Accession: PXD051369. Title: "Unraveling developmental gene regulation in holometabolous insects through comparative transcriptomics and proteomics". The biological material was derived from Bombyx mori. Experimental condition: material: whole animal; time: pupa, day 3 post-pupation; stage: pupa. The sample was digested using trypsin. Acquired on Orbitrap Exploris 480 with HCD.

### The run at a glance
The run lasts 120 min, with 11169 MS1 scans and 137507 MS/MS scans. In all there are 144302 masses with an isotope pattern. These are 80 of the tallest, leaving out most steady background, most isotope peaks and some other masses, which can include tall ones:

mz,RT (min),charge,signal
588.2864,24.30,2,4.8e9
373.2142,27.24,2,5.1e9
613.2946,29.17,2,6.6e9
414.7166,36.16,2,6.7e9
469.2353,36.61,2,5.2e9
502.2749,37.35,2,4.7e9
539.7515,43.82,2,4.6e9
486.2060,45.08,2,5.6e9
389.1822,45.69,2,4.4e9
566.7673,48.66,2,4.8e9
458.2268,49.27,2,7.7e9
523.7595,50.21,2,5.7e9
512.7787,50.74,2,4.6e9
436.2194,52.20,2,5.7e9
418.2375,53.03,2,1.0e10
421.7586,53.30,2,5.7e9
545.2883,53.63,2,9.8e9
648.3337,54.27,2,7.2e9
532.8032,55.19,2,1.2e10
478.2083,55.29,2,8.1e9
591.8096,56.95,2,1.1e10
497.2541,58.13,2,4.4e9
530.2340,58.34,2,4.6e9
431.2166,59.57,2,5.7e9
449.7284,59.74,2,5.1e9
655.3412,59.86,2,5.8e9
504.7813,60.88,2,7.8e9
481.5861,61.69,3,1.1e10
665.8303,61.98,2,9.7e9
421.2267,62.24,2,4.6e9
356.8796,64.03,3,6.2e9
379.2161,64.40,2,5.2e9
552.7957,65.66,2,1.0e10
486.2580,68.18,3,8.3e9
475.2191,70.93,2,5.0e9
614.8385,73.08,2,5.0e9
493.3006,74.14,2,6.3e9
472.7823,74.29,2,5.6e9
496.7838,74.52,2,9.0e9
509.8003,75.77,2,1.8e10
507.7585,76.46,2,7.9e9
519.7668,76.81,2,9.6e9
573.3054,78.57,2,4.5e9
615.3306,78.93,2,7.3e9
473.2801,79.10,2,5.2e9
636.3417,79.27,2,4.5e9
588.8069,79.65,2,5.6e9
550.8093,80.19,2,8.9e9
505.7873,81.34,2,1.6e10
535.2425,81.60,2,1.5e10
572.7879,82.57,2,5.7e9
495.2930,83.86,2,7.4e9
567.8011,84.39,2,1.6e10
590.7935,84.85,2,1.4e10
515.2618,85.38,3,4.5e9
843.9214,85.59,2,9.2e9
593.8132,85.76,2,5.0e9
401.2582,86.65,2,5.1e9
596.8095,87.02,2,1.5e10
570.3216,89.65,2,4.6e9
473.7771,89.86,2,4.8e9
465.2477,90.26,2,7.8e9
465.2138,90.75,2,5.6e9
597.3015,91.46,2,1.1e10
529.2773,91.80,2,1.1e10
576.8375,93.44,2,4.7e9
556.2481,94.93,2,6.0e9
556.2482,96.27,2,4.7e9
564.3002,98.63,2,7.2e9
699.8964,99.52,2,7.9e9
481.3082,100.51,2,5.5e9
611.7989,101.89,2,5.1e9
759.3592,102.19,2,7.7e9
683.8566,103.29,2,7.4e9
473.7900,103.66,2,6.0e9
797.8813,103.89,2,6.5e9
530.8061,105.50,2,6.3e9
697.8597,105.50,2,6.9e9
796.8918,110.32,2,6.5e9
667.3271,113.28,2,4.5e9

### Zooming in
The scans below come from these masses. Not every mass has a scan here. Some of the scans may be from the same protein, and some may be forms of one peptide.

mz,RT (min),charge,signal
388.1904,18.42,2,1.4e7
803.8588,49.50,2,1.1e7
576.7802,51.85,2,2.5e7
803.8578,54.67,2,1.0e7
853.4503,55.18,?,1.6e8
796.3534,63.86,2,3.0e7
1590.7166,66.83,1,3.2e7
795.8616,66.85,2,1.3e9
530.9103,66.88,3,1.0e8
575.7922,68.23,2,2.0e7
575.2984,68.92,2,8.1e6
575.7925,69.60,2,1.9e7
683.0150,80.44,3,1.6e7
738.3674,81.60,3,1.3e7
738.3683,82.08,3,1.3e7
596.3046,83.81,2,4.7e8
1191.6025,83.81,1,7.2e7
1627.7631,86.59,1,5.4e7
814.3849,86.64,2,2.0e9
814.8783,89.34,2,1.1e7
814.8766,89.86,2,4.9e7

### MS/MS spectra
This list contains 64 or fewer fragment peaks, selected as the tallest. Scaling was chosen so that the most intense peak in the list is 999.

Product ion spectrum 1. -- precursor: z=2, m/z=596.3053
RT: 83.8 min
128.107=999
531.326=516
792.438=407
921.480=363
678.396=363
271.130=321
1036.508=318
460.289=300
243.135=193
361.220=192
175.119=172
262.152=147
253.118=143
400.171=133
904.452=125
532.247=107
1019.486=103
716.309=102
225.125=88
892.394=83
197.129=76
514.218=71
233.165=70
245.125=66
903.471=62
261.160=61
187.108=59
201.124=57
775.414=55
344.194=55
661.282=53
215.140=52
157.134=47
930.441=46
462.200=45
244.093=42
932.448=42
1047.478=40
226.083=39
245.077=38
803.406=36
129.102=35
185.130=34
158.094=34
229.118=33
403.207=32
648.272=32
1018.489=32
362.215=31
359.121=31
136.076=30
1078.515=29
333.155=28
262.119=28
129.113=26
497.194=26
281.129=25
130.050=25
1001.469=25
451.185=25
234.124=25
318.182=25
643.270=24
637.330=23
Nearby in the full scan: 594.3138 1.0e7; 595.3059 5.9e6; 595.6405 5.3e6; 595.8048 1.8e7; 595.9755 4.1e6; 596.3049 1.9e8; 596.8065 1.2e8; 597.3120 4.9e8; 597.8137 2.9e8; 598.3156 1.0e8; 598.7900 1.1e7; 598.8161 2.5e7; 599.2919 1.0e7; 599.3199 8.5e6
Top hit: [Acetyl]-LDENFAVVSR
Posterior probability: 85%
Alternative assignments: -
Protein: Antichymotrypsin-2 (P80034)
Fragment assignments:
a1: 128.107
y5: 531.326
y7: 792.438
y8: 921.480
y6: 678.396
b2: 271.130
y9: 1036.508
y4: 460.289
a2: 243.135
y3: 361.220
y1: 175.119
y2: 262.152
b2-H2O: 253.118
b3: 400.171
y8-NH3: 904.452
y9-NH3: 1019.486
b4: 514.218
y2-NH3: 245.125
y8-H2O: 903.471
int VS: 187.108
y7-NH3: 775.414
y3-NH3: 344.194
b5: 661.282
int ENFA: 462.200
int EN: 244.093
int EN-H2O: 226.083
int DE: 245.077
y1-NH3: 158.094
y9-H2O: 1018.489
int DEN: 359.121
int NFA: 333.155
int NF: 262.119
imm R: 129.113
b4-NH3: 497.194
int NF-CO: 234.124
int FAV: 318.182
b5-H2O: 643.270

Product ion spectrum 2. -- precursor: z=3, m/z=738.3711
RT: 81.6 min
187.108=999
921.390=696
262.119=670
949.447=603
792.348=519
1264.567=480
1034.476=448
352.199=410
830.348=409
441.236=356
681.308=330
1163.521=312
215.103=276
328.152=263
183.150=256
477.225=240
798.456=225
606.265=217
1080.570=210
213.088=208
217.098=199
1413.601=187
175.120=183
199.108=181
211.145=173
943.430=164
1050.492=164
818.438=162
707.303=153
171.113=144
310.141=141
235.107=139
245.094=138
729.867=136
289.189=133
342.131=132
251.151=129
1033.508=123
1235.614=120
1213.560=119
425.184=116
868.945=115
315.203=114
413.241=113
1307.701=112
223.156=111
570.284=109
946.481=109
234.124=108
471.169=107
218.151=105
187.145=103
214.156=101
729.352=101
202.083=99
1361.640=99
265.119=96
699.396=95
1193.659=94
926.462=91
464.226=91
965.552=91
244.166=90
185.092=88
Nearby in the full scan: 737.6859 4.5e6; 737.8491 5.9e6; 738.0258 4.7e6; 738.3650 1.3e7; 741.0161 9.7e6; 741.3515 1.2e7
Top hit: DVFNSDVQNIDFSKNTVAAK via the M+1 peak
Posterior probability: 85%
Alternative assignments: -
Protein: Antichymotrypsin-2 (P80034)
Fragment assignments:
a2: 187.108
b2: 215.103
y10: 1080.570
y3: 289.189
b19++: 1033.508
y16++: 868.945
y12: 1307.701
y2: 218.151
y11: 1193.659
y9: 965.552

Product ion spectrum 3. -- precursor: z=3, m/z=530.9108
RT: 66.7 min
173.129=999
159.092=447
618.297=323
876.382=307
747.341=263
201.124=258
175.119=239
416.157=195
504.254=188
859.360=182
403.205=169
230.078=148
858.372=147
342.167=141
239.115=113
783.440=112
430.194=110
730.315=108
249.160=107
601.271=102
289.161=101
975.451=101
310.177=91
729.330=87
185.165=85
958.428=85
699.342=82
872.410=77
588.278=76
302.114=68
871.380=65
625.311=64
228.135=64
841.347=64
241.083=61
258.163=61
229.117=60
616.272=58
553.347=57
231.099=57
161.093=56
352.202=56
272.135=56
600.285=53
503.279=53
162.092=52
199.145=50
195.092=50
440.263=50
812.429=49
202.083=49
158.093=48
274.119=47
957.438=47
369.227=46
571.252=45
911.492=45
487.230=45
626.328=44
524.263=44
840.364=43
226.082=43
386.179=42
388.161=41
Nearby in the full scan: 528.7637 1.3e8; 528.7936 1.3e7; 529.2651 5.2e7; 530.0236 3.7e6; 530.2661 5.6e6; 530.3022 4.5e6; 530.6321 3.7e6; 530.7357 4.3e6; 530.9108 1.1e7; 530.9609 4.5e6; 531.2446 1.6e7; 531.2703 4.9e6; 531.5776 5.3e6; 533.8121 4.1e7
Top hit: SINDWVEENTNNR
Posterior probability: 99%
Alternative assignments: -
Protein: Antichymotrypsin-2 (P80034)
Fragment assignments:
a2: 173.129
imm W: 159.092
y5: 618.297
y7: 876.382
y6: 747.341
b2: 201.124
y1: 175.119
int NDW: 416.157
y4: 504.254
y7-NH3: 859.360
y3: 403.205
int ND: 230.078
y7-H2O: 858.372
b4: 430.194
y6-NH3: 730.315
y5-NH3: 601.271
y2: 289.161
y8: 975.451
y6-H2O: 729.330
y8-NH3: 958.428
a5: 588.278
int DW: 302.114
int IN: 228.135
int VE: 229.117
b5: 616.272
y2-NH3: 272.135
y5-H2O: 600.285
int ND-CO: 202.083
y1-NH3: 158.093
int DW-CO: 274.119
y8-H2O: 957.438
y4-NH3: 487.230
y3-NH3: 386.179

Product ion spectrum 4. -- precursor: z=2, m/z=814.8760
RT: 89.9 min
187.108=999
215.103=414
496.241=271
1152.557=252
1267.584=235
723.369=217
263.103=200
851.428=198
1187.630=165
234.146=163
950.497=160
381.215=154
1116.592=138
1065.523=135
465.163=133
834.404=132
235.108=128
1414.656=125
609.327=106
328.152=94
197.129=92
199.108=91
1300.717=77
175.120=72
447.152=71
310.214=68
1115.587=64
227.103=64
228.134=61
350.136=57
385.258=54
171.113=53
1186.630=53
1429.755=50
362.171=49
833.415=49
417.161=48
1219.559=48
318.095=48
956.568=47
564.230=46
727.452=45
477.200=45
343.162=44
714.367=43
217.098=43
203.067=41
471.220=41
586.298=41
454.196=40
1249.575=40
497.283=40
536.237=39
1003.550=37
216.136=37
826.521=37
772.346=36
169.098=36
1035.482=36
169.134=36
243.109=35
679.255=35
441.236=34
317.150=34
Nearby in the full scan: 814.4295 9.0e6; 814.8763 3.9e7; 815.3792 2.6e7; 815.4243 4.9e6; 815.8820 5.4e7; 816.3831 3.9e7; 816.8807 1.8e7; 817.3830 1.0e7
Top hit: DVFN[Deamidated]SDVQNIDFSK
Posterior probability: 99%
Alternative assignments: -
Protein: Antichymotrypsin-2 (P80034)
Fragment assignments:
a2: 187.108
b2: 215.103
y4: 496.241
y10: 1152.557
y11: 1267.584
y6: 723.369
int FN[Deamidated]: 263.103
y7: 851.428
y2: 234.146
y8: 950.497
y3: 381.215
y9: 1065.523
int FN[Deamidated]SD: 465.163
y7-NH3: 834.404
int FS: 235.108
y12: 1414.656
y5: 609.327
int VQ: 228.134
int FN[Deamidated]S: 350.136
b3: 362.171
y7-H2O: 833.415
int N[Deamidated]SDV: 417.161
int N[Deamidated]SD: 318.095
b5: 564.230
b4: 477.200
int DVQ: 343.162
int FS-H2O: 217.098
int N[Deamidated]S: 203.067
int QNID: 471.220
y11-H2O: 1249.575
a5: 536.237
y2-H2O: 216.136
int QN: 243.109
b6: 679.255

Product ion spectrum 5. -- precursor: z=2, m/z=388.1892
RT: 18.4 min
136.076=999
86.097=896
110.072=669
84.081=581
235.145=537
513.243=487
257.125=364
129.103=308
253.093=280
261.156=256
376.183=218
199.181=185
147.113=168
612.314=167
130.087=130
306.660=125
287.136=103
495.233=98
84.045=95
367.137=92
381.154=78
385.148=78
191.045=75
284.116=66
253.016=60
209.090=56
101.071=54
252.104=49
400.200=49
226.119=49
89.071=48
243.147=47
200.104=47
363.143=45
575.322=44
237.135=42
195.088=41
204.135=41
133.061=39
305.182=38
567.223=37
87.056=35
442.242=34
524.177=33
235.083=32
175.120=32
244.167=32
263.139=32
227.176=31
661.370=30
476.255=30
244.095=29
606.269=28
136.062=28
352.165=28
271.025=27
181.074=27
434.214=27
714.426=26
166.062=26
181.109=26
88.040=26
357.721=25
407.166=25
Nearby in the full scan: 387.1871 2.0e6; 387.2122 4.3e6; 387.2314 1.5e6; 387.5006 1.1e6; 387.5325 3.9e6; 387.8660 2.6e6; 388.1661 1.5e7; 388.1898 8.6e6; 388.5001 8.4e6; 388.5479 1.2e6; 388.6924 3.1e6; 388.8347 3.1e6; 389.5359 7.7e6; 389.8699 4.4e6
Top hit: YVHDGGK
Posterior probability: 99%
Alternative assignments: -
Protein: Antichymotrypsin-2 (P80034)
Fragment assignments:
imm Y: 136.076
imm H: 110.072
imm K-NH3: 84.081
a2: 235.145
y5: 513.243
y5++: 257.125
y1-H2O: 129.103
int HD: 253.093
y3: 261.156
y4: 376.183
y1: 147.113
y6: 612.314
y1-NH3: 130.087
y6++: 306.660
y5-H2O: 495.233
int HDGG: 367.137
b3: 400.200
y3-H2O: 243.147
int VH: 237.135
y2: 204.135
b2: 263.139
int VHD: 352.165
imm D: 88.040

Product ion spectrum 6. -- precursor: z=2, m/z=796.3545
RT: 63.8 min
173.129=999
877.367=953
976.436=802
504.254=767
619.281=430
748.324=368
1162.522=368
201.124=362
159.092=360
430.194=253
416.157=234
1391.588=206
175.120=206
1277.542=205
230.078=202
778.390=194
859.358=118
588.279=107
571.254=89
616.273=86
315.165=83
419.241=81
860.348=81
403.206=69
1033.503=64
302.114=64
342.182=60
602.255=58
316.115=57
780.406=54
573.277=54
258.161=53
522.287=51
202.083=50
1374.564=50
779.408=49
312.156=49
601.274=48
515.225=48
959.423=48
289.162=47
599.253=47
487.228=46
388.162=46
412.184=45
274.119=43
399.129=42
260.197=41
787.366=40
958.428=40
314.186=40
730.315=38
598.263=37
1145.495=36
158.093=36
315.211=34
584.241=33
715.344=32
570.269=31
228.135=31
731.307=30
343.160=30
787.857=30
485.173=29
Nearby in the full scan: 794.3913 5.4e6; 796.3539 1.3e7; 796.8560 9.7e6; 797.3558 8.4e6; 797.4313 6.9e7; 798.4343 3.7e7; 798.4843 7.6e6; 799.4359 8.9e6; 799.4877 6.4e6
Relative to scan 3, the neutral mass is about 0.98 Da heavier. The peaks in common include that scan's b2, b4, b5, y1, y2, y3 and y4. Moved by the same mass: that scan's y5 to 619.281, y6 to 748.324, y7 to 877.367, y8 to 976.436.
Top hit: SINDWVEEN[Deamidated]TNNR
Posterior probability: 99%
Alternative assignments: -
Protein: Antichymotrypsin-2 (P80034)
Fragment assignments:
a2: 173.129
y7: 877.367
y8: 976.436
y4: 504.254
y5: 619.281
y6: 748.324
y9: 1162.522
b2: 201.124
imm W: 159.092
b4: 430.194
int NDW: 416.157
y11: 1391.588
y1: 175.120
y10: 1277.542
int ND: 230.078
y7-H2O: 859.358
a5: 588.279
b5: 616.273
b3: 315.165
y7-NH3: 860.348
y3: 403.206
int DW: 302.114
y5-NH3: 602.255
int ND-CO: 202.083
y11-NH3: 1374.564
y5-H2O: 601.274
int NDWV: 515.225
y8-H2O iso1: 959.423
y2: 289.162
b5-NH3: 599.253
y4-NH3: 487.228
b4-H2O: 412.184
int DW-CO: 274.119
y8-H2O: 958.428
y6-H2O: 730.315
b5-H2O: 598.263
y9-NH3: 1145.495
y1-NH3: 158.093
b6: 715.344
int IN: 228.135
int IND: 343.160

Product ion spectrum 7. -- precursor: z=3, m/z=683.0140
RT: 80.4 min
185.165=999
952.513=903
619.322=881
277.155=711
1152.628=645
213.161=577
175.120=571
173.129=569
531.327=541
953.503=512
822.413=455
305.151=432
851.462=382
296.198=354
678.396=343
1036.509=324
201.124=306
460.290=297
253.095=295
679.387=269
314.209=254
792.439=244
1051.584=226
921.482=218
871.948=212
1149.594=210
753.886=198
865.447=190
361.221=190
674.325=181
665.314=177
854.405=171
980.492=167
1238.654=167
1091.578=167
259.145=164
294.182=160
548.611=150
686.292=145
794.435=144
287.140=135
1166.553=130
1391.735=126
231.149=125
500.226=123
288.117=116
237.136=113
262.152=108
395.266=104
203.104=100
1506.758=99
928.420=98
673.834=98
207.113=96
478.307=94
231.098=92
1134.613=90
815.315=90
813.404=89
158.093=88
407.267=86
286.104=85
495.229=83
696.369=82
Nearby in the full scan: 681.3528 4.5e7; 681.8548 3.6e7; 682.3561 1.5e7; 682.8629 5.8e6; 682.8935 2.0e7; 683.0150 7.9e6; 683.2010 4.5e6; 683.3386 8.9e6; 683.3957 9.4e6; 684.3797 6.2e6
Against scan 1, the neutral mass is about 855.42 Da heavier. The peaks in common include that scan's y2, y3, y4, y5, y6, y7, y8 and y9.
Top hit: [Acetyl]-VYVHDGGKLDENFAVVSR
Posterior probability: 85%
Alternative assignments: -
Protein: Antichymotrypsin-2 (P80034)
Fragment assignments:
a2: 277.155
y1: 175.120
y5: 531.327
y15++: 822.413
b2: 305.151
y6: 678.396
y9: 1036.509
y4: 460.290
y7: 792.439
y8: 921.482
y16++: 871.948
y10: 1149.594
y14++: 753.886
y3: 361.221
y15+++: 548.611
b2-H2O: 287.140
y13: 1391.735
y2: 262.152
y14: 1506.758
y15-H2O++: 813.404
y1-NH3: 158.093
y13++: 696.369

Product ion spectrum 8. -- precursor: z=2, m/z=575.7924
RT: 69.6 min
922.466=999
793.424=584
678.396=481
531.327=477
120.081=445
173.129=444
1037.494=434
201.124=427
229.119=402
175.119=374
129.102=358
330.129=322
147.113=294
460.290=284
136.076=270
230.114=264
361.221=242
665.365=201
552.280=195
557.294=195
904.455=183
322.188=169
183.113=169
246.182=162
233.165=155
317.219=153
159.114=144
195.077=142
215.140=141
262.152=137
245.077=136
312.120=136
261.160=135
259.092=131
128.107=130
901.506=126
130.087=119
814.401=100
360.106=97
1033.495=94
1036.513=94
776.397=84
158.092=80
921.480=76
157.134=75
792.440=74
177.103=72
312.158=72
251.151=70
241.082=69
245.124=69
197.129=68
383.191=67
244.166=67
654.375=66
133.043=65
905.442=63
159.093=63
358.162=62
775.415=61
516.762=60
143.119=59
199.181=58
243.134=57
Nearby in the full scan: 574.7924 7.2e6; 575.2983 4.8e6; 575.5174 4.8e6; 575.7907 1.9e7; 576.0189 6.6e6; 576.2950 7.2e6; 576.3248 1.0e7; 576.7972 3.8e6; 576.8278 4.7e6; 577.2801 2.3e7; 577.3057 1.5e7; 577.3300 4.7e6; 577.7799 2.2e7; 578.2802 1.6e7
Compared with scan 1, the neutral mass is about 41.03 Da lighter. Shared peaks include that scan's y1, y2, y3, y4, y5 and y6.
Top hit: LDEN[Deamidated]FAVVSR
Posterior probability: 99%
Alternative assignments: -
Protein: Antichymotrypsin-2 (P80034)
Fragment assignments:
y8: 922.466
y7: 793.424
y6: 678.396
y5: 531.327
imm F: 120.081
y9: 1037.494
a2: 201.124
b2: 229.119
y1: 175.119
y4: 460.290
y3: 361.221
y8-H2O: 904.455
y2: 262.152
int DE: 245.077
int DEN[Deamidated]: 360.106
y7-NH3: 776.397
y1-NH3: 158.092
y2-NH3: 245.124
y8-NH3: 905.442
b3: 358.162
y7-H2O: 775.415

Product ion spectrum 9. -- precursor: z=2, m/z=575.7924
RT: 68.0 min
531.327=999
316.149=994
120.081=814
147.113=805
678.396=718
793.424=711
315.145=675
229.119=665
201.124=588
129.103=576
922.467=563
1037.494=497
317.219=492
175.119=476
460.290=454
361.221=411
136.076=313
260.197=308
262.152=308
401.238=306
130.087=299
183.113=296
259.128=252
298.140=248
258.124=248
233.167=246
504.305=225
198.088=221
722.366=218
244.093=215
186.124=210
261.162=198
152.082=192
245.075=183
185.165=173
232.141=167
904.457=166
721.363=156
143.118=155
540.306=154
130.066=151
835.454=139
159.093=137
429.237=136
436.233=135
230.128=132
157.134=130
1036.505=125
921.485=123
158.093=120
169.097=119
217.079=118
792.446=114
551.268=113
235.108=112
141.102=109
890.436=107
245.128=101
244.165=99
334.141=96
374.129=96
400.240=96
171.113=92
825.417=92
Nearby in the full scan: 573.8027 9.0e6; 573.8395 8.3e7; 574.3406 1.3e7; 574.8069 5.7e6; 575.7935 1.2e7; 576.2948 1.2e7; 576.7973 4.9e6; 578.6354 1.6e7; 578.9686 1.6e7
The same precursor as scan 8, but 2 min earlier. The peaks in common include that scan's y2, y3, y4, y5, y6, y7, y8 and y9.
Top hit: LDEN[Deamidated]FAVVSR
Posterior probability: 99%
Alternative assignments: -
Protein: Antichymotrypsin-2 (P80034)
Fragment assignments:
y5: 531.327
imm F: 120.081
y6: 678.396
y7: 793.424
b2: 229.119
a2: 201.124
y8: 922.467
y9: 1037.494
y1: 175.119
y4: 460.290
y3: 361.221
y2: 262.152
int DE: 245.075
y8-H2O: 904.457
int AV-CO: 143.118
y1-NH3: 158.093
y2-NH3: 245.128
int N[Deamidated]FA: 334.141
int AV: 171.113

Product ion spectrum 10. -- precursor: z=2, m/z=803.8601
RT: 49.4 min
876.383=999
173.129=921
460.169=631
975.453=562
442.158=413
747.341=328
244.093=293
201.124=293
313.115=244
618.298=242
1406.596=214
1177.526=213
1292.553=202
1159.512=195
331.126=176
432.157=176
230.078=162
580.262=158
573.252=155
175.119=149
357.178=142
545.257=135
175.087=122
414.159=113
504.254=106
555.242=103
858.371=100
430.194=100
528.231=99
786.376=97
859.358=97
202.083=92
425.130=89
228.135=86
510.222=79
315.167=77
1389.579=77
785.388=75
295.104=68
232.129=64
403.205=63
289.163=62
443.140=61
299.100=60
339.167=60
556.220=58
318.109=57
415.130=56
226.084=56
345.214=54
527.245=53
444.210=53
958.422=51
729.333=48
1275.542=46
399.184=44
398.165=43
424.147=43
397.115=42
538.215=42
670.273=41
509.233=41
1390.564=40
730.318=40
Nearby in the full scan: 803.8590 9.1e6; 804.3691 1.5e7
Relative to scan 3, the neutral mass is about 16.00 Da heavier. Recurring here: scan 3's y1, y2, y3, y4, y5, y6, y7 and y8.
Top hit: SINDW[Oxidation]VEENTNNR
Posterior probability: 90%
Alternative assignments: -
Protein: Antichymotrypsin-2 (P80034)
Fragment assignments:
y7: 876.383
a2: 173.129
y8: 975.453
y6: 747.341
int EN: 244.093
b2: 201.124
y5: 618.298
y11: 1406.596
y9: 1177.526
y10: 1292.553
y9-H2O: 1159.512
int ND: 230.078
y9-H2O++: 580.262
y1: 175.119
y4: 504.254
y7-H2O: 858.371
b4: 430.194
y7-NH3: 859.358
int ND-CO: 202.083
int IN: 228.135
b3: 315.167
y11-NH3: 1389.579
y3: 403.205
y2: 289.163
int DW[Oxidation]: 318.109
int EN-H2O: 226.084
y8-NH3: 958.422
y6-H2O: 729.333
y6-NH3: 730.318

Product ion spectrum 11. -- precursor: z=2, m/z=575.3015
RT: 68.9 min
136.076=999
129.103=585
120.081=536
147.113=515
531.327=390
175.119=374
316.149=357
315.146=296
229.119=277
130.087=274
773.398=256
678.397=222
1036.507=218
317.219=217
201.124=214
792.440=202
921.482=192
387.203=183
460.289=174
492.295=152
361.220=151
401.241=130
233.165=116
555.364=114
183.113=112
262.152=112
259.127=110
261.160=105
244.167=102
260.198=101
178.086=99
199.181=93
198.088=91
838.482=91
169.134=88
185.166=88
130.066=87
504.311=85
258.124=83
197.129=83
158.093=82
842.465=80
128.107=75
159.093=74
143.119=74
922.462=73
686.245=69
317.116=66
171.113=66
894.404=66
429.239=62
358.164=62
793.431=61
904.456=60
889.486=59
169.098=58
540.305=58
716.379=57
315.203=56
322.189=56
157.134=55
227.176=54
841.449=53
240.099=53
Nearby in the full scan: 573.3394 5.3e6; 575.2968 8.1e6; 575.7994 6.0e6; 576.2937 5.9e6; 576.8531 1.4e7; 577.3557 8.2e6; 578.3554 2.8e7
Relative to scan 8, this peptide measures about 0.98 Da lighter. Recurring here: that scan's b2, b3, y1, y2, y3, y4, y5 and y6. Moved by the same mass: scan 8's y7 to 792.440, y8 to 921.482, y9 to 1036.507.
Top hit: LDENFAVVSR
Posterior probability: 99%
Alternative assignments: -
Protein: Antichymotrypsin-2 (P80034)
Fragment assignments:
imm F: 120.081
y5: 531.327
y1: 175.119
b2: 229.119
y6: 678.397
y9: 1036.507
a2: 201.124
y7: 792.440
y8: 921.482
y4: 460.289
y3: 361.220
y2: 262.152
y1-NH3: 158.093
b3: 358.164
y8-NH3: 904.456

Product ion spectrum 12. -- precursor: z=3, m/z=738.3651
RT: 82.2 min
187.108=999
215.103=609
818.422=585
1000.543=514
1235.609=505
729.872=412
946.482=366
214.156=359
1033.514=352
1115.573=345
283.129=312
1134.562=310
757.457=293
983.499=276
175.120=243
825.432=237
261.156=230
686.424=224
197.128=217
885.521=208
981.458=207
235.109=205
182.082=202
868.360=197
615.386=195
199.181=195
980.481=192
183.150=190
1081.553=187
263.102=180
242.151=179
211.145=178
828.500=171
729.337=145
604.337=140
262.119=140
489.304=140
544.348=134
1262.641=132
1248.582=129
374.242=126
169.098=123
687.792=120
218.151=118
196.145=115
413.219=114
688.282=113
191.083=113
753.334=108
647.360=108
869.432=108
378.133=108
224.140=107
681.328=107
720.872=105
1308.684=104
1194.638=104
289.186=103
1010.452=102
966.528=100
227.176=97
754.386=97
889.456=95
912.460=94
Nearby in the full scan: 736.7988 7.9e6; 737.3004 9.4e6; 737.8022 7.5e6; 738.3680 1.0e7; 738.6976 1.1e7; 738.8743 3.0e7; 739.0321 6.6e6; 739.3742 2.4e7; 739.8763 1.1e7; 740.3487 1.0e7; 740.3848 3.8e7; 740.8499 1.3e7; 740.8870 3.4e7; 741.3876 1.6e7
Top hit: DVFNSDVQNIDFSKN[Deamidated]TVAAK
Posterior probability: 98%
Alternative assignments: -
Protein: Antichymotrypsin-2 (P80034)
Fragment assignments:
a2: 187.108
b2: 215.103
y10: 1081.553
y6: 604.337
y5: 489.304
y2: 218.151
y16++: 869.432
y12: 1308.684
y11: 1194.638
y3: 289.186
y9: 966.528

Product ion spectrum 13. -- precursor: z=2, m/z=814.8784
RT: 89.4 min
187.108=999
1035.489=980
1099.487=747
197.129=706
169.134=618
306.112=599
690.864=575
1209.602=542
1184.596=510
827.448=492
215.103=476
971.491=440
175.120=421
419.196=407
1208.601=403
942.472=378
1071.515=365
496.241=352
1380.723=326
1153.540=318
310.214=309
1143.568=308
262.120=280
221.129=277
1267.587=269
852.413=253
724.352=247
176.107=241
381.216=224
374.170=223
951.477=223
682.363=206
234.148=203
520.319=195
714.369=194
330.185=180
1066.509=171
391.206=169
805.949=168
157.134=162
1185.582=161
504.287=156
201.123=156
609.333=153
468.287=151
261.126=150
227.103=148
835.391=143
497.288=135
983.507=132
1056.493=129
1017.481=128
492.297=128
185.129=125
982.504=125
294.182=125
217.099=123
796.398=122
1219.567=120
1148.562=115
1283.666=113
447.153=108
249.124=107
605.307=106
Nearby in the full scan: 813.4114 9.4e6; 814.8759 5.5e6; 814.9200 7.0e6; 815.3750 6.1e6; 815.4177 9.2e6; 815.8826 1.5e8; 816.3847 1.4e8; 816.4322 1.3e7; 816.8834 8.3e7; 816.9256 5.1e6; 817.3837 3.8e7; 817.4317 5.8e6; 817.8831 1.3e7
The same precursor as scan 4. A modification may sit on another residue here, which would move the fragments between the two sites. The peaks in common include that scan's b2, y2, y3, y4, y5 and y11.
Top hit: DVFNSDVQN[Deamidated]IDFSK
Posterior probability: 98%
Alternative assignments: -
Protein: Antichymotrypsin-2 (P80034)
Fragment assignments:
a2: 187.108
b2: 215.103
y4: 496.241
y10: 1153.540
y11: 1267.587
y7: 852.413
y6: 724.352
y3: 381.216
y8: 951.477
y2: 234.148
y9: 1066.509
y5: 609.333
y7-NH3: 835.391

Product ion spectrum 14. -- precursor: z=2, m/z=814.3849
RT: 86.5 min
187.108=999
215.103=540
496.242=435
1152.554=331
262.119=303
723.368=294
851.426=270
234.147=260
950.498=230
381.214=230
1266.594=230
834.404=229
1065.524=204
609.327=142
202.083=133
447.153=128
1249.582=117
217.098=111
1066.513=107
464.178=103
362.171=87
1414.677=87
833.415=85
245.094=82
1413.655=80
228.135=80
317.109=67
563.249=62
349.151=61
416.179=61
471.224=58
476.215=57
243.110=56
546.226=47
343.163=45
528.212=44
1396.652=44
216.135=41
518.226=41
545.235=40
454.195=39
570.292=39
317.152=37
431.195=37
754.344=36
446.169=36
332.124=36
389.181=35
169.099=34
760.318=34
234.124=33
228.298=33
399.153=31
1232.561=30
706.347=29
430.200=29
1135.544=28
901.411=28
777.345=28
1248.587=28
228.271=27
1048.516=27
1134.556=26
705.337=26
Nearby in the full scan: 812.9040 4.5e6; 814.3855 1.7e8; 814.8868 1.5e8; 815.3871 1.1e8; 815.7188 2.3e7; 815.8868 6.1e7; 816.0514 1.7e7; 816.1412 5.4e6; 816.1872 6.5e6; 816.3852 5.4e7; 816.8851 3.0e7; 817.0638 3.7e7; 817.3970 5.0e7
Compared with scan 4, the neutral mass is about 0.98 Da lighter. Recurring here: that scan's y3, y4, y5, y6, y7, y8, y9 and y10. Shifted by that mass: scan 4's b4 to 476.215, b5 to 563.249, y11 to 1266.594, y12 to 1413.655.
Top hit: DVFNSDVQNIDFSK
Posterior probability: 99%
Alternative assignments: -
Protein: Antichymotrypsin-2 (P80034)
Fragment assignments:
a2: 187.108
b2: 215.103
y4: 496.242
y10: 1152.554
int FN: 262.119
y6: 723.368
y7: 851.426
y2: 234.147
y8: 950.498
y3: 381.214
y11: 1266.594
y7-NH3: 834.404
y9: 1065.524
y5: 609.327
int NS: 202.083
y11-NH3: 1249.582
int FNSD: 464.178
b3: 362.171
y7-H2O: 833.415
y12: 1413.655
int VQ: 228.135
int NSD: 317.109
b5: 563.249
int FNS: 349.151
int NSDV: 416.179
int QNID: 471.224
b4: 476.215
int QN: 243.110
b5-NH3: 546.226
int DVQ: 343.163
y12-NH3: 1396.652
y2-H2O: 216.135
b5-H2O: 545.235
b7-NH3: 760.318
int FN-CO: 234.124
y6-NH3: 706.347
b7: 777.345
y11-H2O: 1248.587
y10-H2O: 1134.556

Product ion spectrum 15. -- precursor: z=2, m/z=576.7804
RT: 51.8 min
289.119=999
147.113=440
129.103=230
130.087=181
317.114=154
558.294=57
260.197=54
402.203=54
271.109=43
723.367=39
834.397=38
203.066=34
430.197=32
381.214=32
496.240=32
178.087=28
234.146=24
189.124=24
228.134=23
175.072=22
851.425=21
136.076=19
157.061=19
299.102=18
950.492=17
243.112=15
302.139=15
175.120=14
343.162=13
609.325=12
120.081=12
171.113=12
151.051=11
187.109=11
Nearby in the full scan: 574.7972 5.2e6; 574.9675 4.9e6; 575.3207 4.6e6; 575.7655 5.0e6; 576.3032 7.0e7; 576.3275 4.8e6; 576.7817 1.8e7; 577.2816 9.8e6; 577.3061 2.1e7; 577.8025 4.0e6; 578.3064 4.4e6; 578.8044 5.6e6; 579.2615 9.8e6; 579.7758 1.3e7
Compared with scan 14, the neutral mass is about 475.21 Da lighter. Shared peaks include that scan's y2, y3, y4, y5, y6, y7 and y8. Shifted by that mass: scan 14's b7 to 302.139 (b3 here).
Top hit: SDVQNIDFSK
Posterior probability: 99%
Alternative assignments: -
Protein: Antichymotrypsin-2 (P80034)
Fragment assignments:
y1: 147.113
y1-H2O: 129.103
y1-NH3: 130.087
y6: 723.367
y7-NH3: 834.397
b2: 203.066
b4: 430.197
y3: 381.214
y4: 496.240
y2: 234.146
a2: 175.072
y7: 851.425
y8: 950.492
b3: 302.139
int DVQ: 343.162
y5: 609.325
imm F: 120.081

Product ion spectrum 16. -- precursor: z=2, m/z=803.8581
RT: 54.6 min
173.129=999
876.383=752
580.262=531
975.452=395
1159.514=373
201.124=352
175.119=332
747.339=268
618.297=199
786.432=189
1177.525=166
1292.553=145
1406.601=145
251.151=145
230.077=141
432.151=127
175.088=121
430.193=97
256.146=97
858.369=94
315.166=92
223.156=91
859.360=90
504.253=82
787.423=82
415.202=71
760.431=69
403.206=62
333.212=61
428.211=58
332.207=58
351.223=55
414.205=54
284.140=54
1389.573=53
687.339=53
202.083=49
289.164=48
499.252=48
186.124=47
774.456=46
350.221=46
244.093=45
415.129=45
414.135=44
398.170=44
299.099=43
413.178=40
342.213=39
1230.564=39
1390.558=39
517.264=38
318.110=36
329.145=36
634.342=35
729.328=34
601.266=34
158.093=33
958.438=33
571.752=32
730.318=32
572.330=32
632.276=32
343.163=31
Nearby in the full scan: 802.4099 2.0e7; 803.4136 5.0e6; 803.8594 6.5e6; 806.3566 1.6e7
The same precursor as scan 10, but 5 min later. The peaks in common include scan 10's y4, y5, y6, y7, y8, y9, y10 and y11.
Top hit: SINDW[Oxidation]VEENTNNR
Posterior probability: 90%
Alternative assignments: -
Protein: Antichymotrypsin-2 (P80034)
Fragment assignments:
a2: 173.129
y7: 876.383
y9-H2O++: 580.262
y8: 975.452
y9-H2O: 1159.514
b2: 201.124
y1: 175.119
y6: 747.339
y5: 618.297
y9: 1177.525
y10: 1292.553
y11: 1406.601
int ND: 230.077
int NDW[Oxidation]: 432.151
b4: 430.193
y7-H2O: 858.369
b3: 315.166
y7-NH3: 859.360
y4: 504.253
y3: 403.206
y11-NH3: 1389.573
int ND-CO: 202.083
y2: 289.164
int EN: 244.093
int DW[Oxidation]: 318.110
y6-H2O: 729.328
y5-NH3: 601.266
y1-NH3: 158.093
y6-NH3: 730.318
int IND: 343.163

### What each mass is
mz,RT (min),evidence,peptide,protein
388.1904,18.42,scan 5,YVHDGGK,Antichymotrypsin-2 (P80034)
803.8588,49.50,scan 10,SINDW[Oxidation]VEENTNNR,Antichymotrypsin-2 (P80034)
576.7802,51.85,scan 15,SDVQNIDFSK,Antichymotrypsin-2 (P80034)
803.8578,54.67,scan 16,SINDW[Oxidation]VEENTNNR,Antichymotrypsin-2 (P80034)
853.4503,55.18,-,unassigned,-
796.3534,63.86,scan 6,SINDWVEEN[Deamidated]TNNR,Antichymotrypsin-2 (P80034)
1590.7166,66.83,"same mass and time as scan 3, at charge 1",SINDWVEENTNNR,Antichymotrypsin-2 (P80034)
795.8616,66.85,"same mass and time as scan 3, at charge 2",SINDWVEENTNNR,Antichymotrypsin-2 (P80034)
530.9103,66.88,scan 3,SINDWVEENTNNR,Antichymotrypsin-2 (P80034)
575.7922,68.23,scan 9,LDEN[Deamidated]FAVVSR,Antichymotrypsin-2 (P80034)
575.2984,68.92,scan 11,LDENFAVVSR,Antichymotrypsin-2 (P80034)
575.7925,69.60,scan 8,LDEN[Deamidated]FAVVSR,Antichymotrypsin-2 (P80034)
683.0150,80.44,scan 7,[Acetyl]-VYVHDGGKLDENFAVVSR,Antichymotrypsin-2 (P80034)
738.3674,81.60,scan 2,DVFNSDVQNIDFSKNTVAAK via the M+1 peak,Antichymotrypsin-2 (P80034)
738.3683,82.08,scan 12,DVFNSDVQNIDFSKN[Deamidated]TVAAK,Antichymotrypsin-2 (P80034)
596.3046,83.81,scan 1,[Acetyl]-LDENFAVVSR,Antichymotrypsin-2 (P80034)
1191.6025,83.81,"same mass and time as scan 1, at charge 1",[Acetyl]-LDENFAVVSR,Antichymotrypsin-2 (P80034)
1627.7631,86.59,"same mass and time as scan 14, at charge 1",DVFNSDVQNIDFSK,Antichymotrypsin-2 (P80034)
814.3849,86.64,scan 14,DVFNSDVQNIDFSK,Antichymotrypsin-2 (P80034)
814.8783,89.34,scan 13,DVFNSDVQN[Deamidated]IDFSK,Antichymotrypsin-2 (P80034)
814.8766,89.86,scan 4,DVFN[Deamidated]SDVQNIDFSK,Antichymotrypsin-2 (P80034)

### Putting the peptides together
- Scans 1, 2, 3, 4, 5, 6, 7, 8, 9, 10, 11, 12, 13, 14, 15 and 16: 7 peptides of Antichymotrypsin-2 (P80034). These scans cover residues 96-146 of its 375 residues.